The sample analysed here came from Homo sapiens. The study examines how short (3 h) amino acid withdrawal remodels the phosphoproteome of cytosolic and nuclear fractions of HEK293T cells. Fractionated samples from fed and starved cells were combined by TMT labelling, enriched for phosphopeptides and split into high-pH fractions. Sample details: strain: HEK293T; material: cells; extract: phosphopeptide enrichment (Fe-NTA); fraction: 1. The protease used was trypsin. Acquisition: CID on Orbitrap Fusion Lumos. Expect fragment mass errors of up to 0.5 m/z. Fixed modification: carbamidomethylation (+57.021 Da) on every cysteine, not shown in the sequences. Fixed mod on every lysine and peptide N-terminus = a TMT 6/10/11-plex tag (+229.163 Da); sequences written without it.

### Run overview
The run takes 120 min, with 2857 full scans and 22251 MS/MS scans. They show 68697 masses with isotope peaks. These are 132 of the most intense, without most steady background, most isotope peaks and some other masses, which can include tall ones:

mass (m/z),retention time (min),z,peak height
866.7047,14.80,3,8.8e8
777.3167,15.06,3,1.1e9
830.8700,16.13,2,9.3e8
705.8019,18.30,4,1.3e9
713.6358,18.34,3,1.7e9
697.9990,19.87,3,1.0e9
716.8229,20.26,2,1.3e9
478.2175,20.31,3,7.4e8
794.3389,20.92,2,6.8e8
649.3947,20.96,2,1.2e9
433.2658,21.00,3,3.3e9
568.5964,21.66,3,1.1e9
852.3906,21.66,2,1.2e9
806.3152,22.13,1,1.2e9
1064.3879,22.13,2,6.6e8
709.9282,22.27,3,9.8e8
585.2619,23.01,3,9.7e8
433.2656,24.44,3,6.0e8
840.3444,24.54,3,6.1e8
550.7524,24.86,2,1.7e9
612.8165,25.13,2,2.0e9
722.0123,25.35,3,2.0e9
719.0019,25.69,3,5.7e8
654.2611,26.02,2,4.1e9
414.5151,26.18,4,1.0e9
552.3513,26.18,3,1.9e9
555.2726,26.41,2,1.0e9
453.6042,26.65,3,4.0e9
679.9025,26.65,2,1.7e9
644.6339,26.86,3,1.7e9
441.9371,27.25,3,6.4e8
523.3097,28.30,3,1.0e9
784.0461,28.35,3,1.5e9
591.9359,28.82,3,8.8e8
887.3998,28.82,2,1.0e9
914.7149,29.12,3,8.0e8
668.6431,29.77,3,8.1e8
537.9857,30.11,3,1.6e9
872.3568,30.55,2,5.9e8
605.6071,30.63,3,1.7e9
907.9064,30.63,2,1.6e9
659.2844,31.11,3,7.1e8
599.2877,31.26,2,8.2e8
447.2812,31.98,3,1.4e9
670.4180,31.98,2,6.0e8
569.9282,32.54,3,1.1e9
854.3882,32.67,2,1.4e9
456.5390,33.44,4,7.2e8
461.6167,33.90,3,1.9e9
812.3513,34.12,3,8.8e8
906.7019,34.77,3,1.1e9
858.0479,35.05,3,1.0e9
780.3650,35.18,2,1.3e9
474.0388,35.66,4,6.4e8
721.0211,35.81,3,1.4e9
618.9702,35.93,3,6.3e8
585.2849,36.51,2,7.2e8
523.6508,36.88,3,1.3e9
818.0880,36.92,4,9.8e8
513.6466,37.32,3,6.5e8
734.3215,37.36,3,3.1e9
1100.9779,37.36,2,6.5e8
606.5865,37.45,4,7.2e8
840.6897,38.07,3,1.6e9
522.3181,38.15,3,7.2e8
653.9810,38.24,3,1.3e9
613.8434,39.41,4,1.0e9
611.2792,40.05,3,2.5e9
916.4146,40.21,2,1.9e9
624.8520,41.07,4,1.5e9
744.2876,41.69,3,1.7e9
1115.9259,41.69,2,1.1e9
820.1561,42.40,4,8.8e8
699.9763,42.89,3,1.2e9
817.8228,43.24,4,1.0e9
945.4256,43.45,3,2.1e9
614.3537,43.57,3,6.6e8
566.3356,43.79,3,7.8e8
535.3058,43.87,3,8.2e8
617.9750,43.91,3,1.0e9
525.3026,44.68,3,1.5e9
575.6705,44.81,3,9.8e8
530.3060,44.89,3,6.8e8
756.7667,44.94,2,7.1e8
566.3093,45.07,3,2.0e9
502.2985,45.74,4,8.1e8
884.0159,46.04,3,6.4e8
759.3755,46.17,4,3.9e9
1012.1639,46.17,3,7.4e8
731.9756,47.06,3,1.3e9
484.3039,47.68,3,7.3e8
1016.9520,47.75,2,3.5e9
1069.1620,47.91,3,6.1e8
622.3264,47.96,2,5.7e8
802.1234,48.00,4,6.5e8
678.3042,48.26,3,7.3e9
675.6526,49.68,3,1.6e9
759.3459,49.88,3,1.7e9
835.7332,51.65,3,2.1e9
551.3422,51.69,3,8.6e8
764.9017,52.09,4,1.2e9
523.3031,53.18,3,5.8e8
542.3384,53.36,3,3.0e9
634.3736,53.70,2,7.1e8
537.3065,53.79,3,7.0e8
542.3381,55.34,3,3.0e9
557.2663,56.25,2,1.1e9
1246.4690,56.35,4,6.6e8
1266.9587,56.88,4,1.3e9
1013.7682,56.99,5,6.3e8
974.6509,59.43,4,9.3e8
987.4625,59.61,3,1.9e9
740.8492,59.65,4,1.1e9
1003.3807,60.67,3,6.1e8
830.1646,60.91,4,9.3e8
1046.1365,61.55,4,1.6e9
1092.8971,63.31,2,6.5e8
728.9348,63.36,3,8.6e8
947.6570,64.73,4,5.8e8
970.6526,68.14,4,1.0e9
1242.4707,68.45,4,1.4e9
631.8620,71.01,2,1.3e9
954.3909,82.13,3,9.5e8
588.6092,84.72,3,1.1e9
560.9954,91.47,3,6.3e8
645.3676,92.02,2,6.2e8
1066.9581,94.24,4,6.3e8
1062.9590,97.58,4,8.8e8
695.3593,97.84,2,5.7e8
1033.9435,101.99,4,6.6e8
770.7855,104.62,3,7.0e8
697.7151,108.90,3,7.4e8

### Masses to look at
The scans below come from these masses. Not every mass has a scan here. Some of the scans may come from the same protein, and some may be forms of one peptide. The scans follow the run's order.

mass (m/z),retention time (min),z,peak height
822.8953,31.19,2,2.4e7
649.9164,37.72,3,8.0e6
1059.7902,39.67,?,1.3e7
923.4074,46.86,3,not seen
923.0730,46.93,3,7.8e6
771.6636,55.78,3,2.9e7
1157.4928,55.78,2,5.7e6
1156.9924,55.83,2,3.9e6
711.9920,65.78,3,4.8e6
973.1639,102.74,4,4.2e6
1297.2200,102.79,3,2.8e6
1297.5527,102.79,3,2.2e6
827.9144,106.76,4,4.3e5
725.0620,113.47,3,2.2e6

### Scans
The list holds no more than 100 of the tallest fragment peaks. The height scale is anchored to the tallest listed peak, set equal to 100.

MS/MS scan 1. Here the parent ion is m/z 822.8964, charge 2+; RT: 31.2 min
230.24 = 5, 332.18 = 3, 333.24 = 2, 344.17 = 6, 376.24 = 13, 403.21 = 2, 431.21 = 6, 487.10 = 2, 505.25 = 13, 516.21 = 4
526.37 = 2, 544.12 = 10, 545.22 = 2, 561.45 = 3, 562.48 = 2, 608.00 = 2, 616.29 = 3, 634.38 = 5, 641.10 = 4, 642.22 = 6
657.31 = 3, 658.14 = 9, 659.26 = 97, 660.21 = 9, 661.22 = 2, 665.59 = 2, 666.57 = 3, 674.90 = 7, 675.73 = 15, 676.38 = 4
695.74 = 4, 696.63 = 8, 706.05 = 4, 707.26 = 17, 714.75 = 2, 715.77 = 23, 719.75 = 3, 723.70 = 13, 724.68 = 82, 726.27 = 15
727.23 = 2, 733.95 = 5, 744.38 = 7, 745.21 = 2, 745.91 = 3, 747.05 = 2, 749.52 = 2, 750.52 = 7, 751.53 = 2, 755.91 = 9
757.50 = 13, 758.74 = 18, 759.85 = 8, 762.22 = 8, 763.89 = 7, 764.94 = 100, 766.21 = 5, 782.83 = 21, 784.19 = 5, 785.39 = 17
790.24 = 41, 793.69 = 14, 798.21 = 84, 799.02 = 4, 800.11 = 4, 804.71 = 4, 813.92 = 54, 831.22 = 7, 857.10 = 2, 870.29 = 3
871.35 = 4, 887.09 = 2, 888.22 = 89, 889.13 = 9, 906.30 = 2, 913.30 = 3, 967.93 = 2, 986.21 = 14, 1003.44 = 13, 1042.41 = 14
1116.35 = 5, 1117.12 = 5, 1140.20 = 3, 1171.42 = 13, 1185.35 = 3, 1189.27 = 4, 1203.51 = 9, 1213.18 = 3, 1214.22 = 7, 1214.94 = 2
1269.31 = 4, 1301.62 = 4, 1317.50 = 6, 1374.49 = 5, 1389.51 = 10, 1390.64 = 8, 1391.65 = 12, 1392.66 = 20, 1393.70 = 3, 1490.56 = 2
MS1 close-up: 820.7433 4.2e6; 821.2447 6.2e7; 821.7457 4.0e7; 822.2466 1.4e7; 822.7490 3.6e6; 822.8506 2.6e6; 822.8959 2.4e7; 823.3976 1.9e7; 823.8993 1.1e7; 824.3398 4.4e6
Ranked matches:
- NSLDGS(+79.97)QEEK: high, 99%
Assigned peaks:
mz,ion
344.17,b1
376.24,y1
403.21,a2
431.21,b2
505.25,y2
516.21,a3
526.37,b3-H2O
544.12,b3
545.22,b3 iso1
616.29,y3-H2O
634.38,y3
642.22,b4-NH3
659.26,b4
660.21,b4 iso1
744.38,y4-H2O
745.21,y4-H2O iso1
762.22,y4
785.39,b6-H3PO4
813.92,parent-H2O^2
888.22,y6-H3PO4
889.13,y6-H3PO4 iso1
913.30,b7-H3PO4
986.21,y6
1003.44,y7-H3PO4
1042.41,b8-H3PO4
1171.42,b9-H3PO4
1203.51,y9-H3PO4
1269.31,b9
1301.62,y9

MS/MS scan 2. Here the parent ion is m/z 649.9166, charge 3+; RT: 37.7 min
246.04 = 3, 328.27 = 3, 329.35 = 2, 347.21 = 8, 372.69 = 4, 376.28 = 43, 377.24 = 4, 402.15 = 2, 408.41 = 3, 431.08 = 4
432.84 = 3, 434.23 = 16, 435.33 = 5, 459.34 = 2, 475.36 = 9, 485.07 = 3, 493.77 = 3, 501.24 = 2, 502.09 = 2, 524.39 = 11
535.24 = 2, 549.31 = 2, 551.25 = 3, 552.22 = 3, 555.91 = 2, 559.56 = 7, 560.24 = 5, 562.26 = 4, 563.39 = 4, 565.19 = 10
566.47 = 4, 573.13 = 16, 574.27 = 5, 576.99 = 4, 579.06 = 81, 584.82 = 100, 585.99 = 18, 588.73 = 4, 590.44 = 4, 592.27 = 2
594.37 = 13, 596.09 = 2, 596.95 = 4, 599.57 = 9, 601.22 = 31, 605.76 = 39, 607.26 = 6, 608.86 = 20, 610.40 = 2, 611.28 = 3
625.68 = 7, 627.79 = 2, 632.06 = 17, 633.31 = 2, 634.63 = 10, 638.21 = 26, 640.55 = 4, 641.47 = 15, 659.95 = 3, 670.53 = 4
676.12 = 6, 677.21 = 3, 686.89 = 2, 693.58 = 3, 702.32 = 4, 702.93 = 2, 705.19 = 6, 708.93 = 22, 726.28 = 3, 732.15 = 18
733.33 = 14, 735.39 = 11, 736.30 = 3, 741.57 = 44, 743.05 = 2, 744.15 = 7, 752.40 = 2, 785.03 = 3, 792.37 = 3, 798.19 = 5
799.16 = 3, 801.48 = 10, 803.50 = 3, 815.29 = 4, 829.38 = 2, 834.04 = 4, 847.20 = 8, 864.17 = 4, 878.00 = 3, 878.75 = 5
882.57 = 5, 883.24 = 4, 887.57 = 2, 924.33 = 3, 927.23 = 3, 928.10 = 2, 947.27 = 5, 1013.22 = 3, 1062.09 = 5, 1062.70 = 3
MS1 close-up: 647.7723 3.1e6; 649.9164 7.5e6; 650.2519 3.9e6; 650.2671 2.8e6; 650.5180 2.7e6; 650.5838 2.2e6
Ranked matches:
- NFDEES(+79.97)NAS(+79.97)MSTAR: fairly high, 90%
Assigned peaks:
mz,ion
347.21,y3
434.23,y4
435.33,y4 iso1
524.39,b7-H3PO4^2
565.19,y5
573.13,b7^2
608.86,b8^2
708.93,b10-H3PO4^2
732.15,y6
735.39,b4
736.30,b4 iso1
801.48,b11^2

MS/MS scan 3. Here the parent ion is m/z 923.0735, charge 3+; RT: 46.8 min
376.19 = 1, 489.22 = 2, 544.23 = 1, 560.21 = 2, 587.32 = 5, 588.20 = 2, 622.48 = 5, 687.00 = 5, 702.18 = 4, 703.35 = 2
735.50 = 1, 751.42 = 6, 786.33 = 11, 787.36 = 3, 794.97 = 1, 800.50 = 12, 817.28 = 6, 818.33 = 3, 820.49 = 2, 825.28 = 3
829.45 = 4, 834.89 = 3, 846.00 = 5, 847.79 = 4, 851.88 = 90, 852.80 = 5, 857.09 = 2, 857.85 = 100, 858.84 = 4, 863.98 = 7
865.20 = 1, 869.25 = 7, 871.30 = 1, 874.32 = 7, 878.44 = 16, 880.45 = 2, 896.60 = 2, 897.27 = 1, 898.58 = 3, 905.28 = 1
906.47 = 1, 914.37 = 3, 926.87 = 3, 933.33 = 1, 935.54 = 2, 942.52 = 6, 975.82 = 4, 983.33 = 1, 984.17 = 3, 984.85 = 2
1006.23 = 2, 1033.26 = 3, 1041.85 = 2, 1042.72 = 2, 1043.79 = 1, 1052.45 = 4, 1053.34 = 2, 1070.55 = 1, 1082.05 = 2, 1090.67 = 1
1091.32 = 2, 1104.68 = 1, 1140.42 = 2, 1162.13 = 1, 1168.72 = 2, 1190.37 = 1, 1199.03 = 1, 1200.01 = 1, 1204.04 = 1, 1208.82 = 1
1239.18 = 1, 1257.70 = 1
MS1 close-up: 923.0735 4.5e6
Ranked matches:
- LEDDDKS(+79.97)EESS(+79.97)QPEAGAVSR: medium, 70%
- LEDDDKS(+79.97)EES(+79.97)SQPEAGAVSR: very low, 30%
Assigned peaks (first sequence):
mz,ion
560.21,y6
587.32,b3
588.20,b3 iso1
622.48,b7-H3PO4^2
687.00,b8-H3PO4^2
702.18,b4
703.35,b4 iso1
751.42,b9-H3PO4^2
786.33,y8
787.36,y8 iso1
800.50,b9^2
817.28,b5
818.33,b5 iso1
878.44,b11-H3PO4^2
914.37,y9
926.87,y15-H3PO4^2
942.52,b12-H3PO4^2
975.82,y15^2
1033.26,y16^2
1041.85,y17-H3PO4^2

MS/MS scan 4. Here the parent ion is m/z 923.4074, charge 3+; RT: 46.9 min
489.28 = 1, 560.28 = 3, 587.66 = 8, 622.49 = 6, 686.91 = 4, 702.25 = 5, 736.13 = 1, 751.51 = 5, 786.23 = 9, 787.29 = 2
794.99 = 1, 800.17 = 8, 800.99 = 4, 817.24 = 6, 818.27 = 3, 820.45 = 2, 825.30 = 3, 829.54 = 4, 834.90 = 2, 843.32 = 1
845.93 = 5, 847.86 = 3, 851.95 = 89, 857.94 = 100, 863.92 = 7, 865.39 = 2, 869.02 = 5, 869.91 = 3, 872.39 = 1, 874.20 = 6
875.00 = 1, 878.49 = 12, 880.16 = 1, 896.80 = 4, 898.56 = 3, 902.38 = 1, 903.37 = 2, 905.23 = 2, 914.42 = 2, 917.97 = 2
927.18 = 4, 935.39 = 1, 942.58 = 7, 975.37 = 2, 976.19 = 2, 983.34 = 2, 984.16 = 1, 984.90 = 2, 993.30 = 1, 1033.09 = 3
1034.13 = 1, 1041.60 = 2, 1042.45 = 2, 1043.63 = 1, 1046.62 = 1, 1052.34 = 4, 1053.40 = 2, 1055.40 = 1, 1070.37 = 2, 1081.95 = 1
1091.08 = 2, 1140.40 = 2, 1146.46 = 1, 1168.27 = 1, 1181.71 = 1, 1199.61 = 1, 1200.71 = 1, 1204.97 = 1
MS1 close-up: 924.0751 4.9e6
Ranked matches:
- LEDDDKS(+79.97)EESS(+79.97)QPEAGAVSR as its M+1 isotope: medium, 70%
- LEDDDKS(+79.97)EES(+79.97)SQPEAGAVSR as its M+1 isotope: very low, 30%
Assigned peaks (first sequence):
mz,ion
560.28,y6
622.49,b7-H3PO4^2
686.91,b8-H3PO4^2
702.25,b4
751.51,b9-H3PO4^2
786.23,y8
787.29,y8 iso1
800.17,b9^2
817.24,b5
818.27,b5 iso1
878.49,b11-H3PO4^2
914.42,y9
942.58,b12-H3PO4^2

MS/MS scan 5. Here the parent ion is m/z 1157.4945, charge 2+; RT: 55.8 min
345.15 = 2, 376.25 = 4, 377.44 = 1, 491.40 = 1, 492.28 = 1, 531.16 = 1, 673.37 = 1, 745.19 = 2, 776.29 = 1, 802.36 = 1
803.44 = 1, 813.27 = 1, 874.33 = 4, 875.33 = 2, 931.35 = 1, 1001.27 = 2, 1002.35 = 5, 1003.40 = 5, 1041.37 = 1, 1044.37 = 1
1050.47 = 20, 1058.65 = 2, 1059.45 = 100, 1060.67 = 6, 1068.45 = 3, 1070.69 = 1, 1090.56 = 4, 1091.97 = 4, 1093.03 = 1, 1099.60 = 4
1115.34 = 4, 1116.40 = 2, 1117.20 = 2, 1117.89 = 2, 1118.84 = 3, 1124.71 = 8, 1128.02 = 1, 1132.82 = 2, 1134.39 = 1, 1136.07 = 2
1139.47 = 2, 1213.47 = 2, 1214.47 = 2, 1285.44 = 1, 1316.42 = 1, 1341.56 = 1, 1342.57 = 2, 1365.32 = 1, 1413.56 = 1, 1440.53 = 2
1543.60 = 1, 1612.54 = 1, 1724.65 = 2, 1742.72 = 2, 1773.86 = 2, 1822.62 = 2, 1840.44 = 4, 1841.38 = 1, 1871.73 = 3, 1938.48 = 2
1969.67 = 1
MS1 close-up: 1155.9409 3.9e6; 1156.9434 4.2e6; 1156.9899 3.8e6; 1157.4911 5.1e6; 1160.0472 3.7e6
Ranked matches:
- DGETLEGS(+79.97)DAEES(+79.97)LDK as its M+1 isotope: fairly high, 90%
Assigned peaks:
mz,ion
376.25,y1
377.44,y1 iso1
673.37,y4-H3PO4
802.36,y5-H3PO4
874.33,b6
875.33,b6 iso1
1002.35,y7-H3PO4
1115.34,b9-H3PO4
1116.40,b9-H3PO4 iso1
1341.56,y10-H3PO4
1724.65,b14-H3PO4

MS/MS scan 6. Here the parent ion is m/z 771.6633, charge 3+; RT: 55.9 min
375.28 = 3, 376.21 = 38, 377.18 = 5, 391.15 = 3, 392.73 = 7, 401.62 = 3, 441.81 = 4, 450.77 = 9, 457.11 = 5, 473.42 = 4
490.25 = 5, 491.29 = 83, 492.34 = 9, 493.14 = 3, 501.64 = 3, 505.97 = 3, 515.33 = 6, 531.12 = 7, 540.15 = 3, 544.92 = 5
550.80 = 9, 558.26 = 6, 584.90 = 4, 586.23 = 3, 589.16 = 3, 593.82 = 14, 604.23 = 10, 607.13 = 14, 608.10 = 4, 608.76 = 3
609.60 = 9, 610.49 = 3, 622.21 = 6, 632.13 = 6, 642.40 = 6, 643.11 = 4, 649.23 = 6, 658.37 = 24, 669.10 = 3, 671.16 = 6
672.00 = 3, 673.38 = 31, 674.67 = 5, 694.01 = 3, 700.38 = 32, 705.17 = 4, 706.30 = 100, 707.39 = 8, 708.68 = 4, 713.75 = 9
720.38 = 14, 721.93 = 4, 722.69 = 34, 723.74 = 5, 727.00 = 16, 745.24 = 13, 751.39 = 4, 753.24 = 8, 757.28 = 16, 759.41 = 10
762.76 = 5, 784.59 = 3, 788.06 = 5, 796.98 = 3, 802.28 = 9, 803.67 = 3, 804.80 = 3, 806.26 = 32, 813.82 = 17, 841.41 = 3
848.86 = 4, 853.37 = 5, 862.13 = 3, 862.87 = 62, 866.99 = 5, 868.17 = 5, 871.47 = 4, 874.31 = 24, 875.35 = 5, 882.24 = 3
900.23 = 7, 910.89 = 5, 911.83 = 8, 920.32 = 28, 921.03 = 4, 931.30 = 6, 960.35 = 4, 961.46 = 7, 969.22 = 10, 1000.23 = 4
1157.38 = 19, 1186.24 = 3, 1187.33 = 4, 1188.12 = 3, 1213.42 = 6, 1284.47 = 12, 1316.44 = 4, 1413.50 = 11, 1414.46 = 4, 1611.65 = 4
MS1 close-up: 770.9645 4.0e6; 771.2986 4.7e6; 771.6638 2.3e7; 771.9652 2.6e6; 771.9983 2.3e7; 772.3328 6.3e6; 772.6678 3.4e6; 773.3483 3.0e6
Ranked matches:
- DGETLEGS(+79.97)DAEES(+79.97)LDK: high, 99%
Assigned peaks:
mz,ion
376.21,y1
377.18,y1 iso1
450.77,y5^2
491.29,y2
492.34,y2 iso1
531.12,b3
550.80,y7^2
558.26,b9-H3PO4^2
593.82,b10-H3PO4^2
604.23,y3
607.13,b9^2
632.13,b4
658.37,b11-H3PO4^2
673.38,y4-H3PO4
720.38,y10^2
722.69,b12-H3PO4^2
745.24,b5
753.24,y4-H2O
802.28,y5-H3PO4
806.26,b13-H3PO4^2
841.41,y12^2
862.87,b14-H3PO4^2
874.31,b6
875.35,b6 iso1
900.23,y5
911.83,b14^2
920.32,b15-H3PO4^2
969.22,b15^2
1213.42,b9
1284.47,b10
1413.50,b11
1414.46,b11 iso1
1611.65,b13-H3PO4

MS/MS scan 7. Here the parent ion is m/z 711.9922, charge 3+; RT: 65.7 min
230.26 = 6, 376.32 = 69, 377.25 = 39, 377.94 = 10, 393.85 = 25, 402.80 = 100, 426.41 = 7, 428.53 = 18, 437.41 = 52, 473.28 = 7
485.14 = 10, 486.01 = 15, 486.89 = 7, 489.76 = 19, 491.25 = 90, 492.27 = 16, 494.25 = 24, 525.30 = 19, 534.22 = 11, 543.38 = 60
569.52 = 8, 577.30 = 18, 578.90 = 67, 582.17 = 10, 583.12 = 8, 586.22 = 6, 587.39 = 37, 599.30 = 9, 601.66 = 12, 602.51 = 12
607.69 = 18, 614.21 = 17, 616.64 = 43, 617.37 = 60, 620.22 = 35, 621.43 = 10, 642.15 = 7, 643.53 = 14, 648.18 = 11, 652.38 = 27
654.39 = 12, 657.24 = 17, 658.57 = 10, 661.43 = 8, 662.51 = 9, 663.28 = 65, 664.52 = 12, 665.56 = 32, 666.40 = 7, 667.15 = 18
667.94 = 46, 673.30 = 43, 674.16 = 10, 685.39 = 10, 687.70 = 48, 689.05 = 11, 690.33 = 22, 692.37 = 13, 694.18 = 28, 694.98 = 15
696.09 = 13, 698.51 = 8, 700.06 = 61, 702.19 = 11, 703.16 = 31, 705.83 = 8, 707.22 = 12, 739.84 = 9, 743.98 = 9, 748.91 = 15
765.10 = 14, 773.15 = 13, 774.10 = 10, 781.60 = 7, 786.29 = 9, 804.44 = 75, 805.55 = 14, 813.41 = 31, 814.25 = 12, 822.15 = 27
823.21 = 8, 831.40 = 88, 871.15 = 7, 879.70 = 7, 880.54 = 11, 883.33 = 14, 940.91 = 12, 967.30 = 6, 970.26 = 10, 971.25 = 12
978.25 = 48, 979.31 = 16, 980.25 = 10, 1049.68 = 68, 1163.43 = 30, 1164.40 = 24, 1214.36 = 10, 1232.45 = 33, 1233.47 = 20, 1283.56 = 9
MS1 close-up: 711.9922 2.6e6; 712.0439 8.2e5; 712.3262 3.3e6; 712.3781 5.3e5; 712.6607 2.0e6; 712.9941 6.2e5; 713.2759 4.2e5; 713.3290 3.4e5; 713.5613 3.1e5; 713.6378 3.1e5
Ranked matches:
- DEIDEFANS(+79.97)PSEDK: high, 99%
Assigned peaks:
mz,ion
376.32,y1
402.80,y5^2
437.41,y6-H3PO4^2
473.28,y2-H2O
491.25,y2
492.27,y2 iso1
525.30,b7^2
543.38,y7^2
578.90,y8^2
587.39,b3
620.22,y3
652.38,y9^2
665.56,b10-H3PO4^2 or b9^2
667.94,y10-H3PO4^2
690.33,y4-NH3
702.19,b4
707.22,y4
804.44,y5
805.55,y5 iso1
813.41,b12-H2O^2 or b5-H2O
971.25,y6
1049.68,b7
1163.43,b8
1164.40,b8 iso1

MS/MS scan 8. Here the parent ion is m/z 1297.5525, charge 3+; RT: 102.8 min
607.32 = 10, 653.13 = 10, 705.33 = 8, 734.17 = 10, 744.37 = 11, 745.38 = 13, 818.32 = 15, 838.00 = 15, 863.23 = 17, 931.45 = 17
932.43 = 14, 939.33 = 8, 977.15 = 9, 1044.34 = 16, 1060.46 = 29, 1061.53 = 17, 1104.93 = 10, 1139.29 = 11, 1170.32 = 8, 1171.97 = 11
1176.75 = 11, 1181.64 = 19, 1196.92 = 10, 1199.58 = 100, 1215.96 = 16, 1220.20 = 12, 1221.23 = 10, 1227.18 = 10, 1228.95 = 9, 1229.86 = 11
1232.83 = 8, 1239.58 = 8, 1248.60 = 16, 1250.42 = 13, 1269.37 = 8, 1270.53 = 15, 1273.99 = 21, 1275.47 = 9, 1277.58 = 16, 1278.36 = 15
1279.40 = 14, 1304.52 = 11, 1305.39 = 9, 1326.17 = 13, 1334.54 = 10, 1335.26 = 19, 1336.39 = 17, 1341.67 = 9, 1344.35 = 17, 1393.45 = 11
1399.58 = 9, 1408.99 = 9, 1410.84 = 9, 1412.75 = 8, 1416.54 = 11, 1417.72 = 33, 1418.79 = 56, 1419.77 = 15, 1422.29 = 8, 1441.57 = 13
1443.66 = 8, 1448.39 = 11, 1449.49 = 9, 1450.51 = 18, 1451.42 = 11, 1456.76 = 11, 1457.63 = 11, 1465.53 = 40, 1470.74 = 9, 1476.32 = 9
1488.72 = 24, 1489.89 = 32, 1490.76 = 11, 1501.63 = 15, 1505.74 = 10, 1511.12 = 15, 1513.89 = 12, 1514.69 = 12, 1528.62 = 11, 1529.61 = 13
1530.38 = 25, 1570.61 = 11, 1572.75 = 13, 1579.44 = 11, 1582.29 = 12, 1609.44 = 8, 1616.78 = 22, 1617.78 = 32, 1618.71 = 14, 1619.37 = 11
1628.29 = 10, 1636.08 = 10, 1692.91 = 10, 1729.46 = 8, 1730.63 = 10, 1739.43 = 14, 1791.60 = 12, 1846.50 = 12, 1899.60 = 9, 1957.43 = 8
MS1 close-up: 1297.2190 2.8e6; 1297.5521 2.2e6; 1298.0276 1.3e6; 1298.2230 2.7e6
Ranked matches:
- TAESSLLEDEIAQGEELDS(+79.97)LDGGDEIENNENDE as its M+2 isotope: low, 55%
- TAESSLLEDEIAQ(+0.98)GEELDS(+79.97)LDGGDEIENNENDE as its M+1 isotope: very low, 35%
Assigned peaks (first sequence):
mz,ion
705.33,b5
734.17,y6
818.32,b6
863.23,y7
931.45,b7
1060.46,b8
1061.53,b8 iso1
1304.52,b10
1305.39,b10 iso1
1326.17,b23-H2O^2
1334.54,y12
1335.26,b23^2
1417.72,b11
1449.49,y13
1470.74,b12-H2O
1488.72,b12
1513.89,b26^2
1616.78,b13
1729.46,y15
1730.63,y15 iso1

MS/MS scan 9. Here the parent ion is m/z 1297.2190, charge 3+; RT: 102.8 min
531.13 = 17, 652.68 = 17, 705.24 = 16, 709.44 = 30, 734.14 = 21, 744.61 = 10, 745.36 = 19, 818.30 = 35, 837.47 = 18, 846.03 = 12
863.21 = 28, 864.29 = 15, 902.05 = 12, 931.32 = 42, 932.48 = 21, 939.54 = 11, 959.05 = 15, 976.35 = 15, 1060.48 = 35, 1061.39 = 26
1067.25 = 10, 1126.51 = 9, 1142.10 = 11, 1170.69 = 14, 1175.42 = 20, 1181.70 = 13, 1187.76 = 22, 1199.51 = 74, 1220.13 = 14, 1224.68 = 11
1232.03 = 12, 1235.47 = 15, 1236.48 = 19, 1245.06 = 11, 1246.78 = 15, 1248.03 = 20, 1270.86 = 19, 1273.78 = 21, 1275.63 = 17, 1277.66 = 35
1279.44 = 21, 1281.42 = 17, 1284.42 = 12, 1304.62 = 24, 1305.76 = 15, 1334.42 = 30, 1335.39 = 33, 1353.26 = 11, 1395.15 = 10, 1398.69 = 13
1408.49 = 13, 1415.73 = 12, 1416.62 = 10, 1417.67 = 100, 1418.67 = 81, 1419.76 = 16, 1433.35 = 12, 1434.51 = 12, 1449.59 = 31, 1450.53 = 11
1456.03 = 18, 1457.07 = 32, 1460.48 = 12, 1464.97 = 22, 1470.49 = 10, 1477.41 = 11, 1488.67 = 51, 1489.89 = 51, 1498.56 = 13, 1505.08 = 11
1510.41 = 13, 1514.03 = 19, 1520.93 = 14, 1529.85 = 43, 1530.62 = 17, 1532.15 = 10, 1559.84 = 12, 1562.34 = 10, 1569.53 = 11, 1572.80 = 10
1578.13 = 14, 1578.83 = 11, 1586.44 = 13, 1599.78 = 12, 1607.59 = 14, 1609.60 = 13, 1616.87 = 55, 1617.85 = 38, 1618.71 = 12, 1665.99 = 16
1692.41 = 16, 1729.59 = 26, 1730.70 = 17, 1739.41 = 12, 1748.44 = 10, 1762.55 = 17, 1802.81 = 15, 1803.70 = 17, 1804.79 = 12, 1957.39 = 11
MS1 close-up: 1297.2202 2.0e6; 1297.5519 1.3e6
Ranked matches:
- TAESSLLEDEIAQGEELDS(+79.97)LDGGDEIENNENDE as its M+1 isotope: high, 98%
Assigned peaks:
mz,ion
705.24,b5
734.14,y6
818.30,b6
863.21,y7
864.29,y7 iso1
931.32,b7
932.48,b7 iso1
976.35,y8
1060.48,b8
1061.39,b8 iso1
1304.62,b10
1305.76,b10 iso1
1334.42,y12
1335.39,b23^2
1417.67,b11
1418.67,b11 iso1
1449.59,y13
1450.53,y13 iso1
1457.07,b25^2
1488.67,b12
1578.13,b27^2
1586.44,b28-H3PO4^2
1599.78,b13-NH3
1616.87,b13
1617.85,b13 iso1
1692.41,b29^2
1729.59,y15
1730.70,y15 iso1
1802.81,b15
1803.70,b15 iso1

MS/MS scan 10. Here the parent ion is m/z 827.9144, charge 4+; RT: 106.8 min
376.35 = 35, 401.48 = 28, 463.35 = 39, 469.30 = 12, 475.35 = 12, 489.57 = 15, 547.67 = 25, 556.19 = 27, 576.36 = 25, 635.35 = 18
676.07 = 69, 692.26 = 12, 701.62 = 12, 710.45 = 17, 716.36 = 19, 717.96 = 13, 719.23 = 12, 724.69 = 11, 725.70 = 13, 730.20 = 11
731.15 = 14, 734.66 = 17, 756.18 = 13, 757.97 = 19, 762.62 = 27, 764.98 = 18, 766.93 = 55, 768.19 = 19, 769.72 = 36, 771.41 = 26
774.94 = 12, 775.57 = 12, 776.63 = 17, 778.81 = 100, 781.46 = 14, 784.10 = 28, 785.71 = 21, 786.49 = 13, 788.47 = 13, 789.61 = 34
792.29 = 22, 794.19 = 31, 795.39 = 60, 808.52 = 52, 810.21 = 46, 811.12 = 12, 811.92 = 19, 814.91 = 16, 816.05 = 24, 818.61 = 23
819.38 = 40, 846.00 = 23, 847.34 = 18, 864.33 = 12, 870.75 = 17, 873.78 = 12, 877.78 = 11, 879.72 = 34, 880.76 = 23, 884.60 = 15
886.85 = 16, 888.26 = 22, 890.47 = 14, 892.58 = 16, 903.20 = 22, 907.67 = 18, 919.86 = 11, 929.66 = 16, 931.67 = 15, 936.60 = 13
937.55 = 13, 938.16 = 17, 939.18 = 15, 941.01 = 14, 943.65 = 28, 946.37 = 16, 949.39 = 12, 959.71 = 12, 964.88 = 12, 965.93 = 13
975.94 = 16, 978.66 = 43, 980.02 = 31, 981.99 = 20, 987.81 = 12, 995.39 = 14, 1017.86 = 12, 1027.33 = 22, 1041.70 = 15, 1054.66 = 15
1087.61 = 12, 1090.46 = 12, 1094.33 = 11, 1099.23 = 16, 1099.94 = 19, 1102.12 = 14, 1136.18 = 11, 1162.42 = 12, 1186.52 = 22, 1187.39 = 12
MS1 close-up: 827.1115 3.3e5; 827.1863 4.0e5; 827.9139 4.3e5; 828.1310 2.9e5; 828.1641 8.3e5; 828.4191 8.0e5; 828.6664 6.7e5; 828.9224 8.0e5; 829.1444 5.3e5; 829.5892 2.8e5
Ranked matches:
- SFAELSMVGQASISGS(+79.97)EDITTSPQLSK: very low, 35%
- SFAELSMVGQASIS(+79.97)GSEDITTSPQLSK: very low, 15%
- SFAELSMVGQASISGSEDITTS(+79.97)PQLSK: very low, 10%
- SFAELSMVGQAS(+79.97)ISGSEDITTSPQLSK: very low, 10%
Assigned peaks (first sequence):
mz,ion
376.35,y1
463.35,y2
576.36,y3
766.93,b13-H2O^2
819.38,b14^2
879.72,y14^2
931.67,b16^2
936.60,y15^2
980.02,y16^2
995.39,b7

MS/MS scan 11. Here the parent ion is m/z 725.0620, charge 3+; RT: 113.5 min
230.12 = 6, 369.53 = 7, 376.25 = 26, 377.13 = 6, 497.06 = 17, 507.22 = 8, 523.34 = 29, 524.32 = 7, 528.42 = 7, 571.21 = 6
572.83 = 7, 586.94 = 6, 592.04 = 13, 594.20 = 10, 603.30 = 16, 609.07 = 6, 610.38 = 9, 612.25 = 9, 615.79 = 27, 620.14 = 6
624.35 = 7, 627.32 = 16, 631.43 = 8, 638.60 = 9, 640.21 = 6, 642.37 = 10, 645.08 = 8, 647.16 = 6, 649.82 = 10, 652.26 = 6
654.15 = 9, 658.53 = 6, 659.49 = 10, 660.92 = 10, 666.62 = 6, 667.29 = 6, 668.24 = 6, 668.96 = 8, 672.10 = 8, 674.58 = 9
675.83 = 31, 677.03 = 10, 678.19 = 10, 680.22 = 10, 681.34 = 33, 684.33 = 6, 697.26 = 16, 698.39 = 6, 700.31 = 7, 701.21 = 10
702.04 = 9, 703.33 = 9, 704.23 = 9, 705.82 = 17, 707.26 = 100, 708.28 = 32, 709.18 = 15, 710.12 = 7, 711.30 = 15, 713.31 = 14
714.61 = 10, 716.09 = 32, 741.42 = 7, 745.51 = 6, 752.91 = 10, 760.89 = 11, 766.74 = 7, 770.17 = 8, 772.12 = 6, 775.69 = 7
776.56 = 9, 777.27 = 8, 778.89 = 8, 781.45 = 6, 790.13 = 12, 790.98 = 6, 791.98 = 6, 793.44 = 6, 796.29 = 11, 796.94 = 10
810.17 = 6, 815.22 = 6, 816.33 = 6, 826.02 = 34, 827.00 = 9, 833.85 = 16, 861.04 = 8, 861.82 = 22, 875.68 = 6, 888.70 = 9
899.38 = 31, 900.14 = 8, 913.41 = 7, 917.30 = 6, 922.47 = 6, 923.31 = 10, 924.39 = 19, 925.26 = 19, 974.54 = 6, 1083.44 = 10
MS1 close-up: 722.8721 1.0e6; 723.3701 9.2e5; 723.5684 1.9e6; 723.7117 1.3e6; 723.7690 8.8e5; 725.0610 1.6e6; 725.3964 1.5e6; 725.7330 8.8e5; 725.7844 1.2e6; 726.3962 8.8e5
Ranked matches:
- FILPNVST(+79.97)PVSDAFK: low, 50%
- FILPNVS(+79.97)TPVSDAFK: low, 40%
- FILPNVSTPVS(+79.97)DAFK: very low, 5%
Assigned peaks (first sequence):
mz,ion
376.25,y1
497.06,y7^2
523.34,y2
524.32,y2 iso1
594.20,y3
603.30,b3
680.22,y10^2 or b10-H2O^2
700.31,b4
741.42,b12-H3PO4^2
793.44,y13-H3PO4^2
796.29,y5
826.02,b13^2
899.38,b14^2 or y14^2
913.41,b6

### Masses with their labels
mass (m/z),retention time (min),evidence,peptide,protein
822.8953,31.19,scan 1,NSLDGS(+79.97)QEEK,CHD7
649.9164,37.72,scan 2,NFDEES(+79.97)NAS(+79.97)MSTAR,CHD7
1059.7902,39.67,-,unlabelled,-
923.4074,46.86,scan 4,LEDDDKS(+79.97)EESS(+79.97)QPEAGAVSR as its M+1 isotope (site uncertain),CHD7
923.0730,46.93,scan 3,LEDDDKS(+79.97)EESS(+79.97)QPEAGAVSR (site uncertain),CHD7
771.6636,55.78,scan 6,DGETLEGS(+79.97)DAEES(+79.97)LDK,CHD7
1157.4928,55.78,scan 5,DGETLEGS(+79.97)DAEES(+79.97)LDK as its M+1 isotope,CHD7
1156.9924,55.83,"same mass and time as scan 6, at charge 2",DGETLEGS(+79.97)DAEES(+79.97)LDK,CHD7
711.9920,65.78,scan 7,DEIDEFANS(+79.97)PSEDK,CHD7
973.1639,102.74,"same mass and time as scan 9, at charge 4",TAESSLLEDEIAQGEELDS(+79.97)LDGGDEIENNENDE as its M+1 isotope,CHD7
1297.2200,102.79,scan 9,TAESSLLEDEIAQGEELDS(+79.97)LDGGDEIENNENDE as its M+1 isotope,CHD7
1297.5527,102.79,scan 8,TAESSLLEDEIAQGEELDS(+79.97)LDGGDEIENNENDE as its M+2 isotope (uncertain),CHD7
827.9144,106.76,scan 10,SFAELSMVGQASISGS(+79.97)EDITTSPQLSK (only a guess),"CHD7, if the peptide is right"
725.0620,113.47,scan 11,FILPNVST(+79.97)PVSDAFK (site uncertain),CHD7

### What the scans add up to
- Scans 1, 2, 3, 4, 5, 6, 7, 8, 9 and 11: 7 peptides of Chromodomain-helicase-DNA-binding protein 7 (CHD7, Q9P2D1). These scans cover residues 632-641, 1866-1879, 2245-2264, 2267-2280, 2465-2479 and 2949-2997 of its 2997 residues. Scan 10 may belong here too.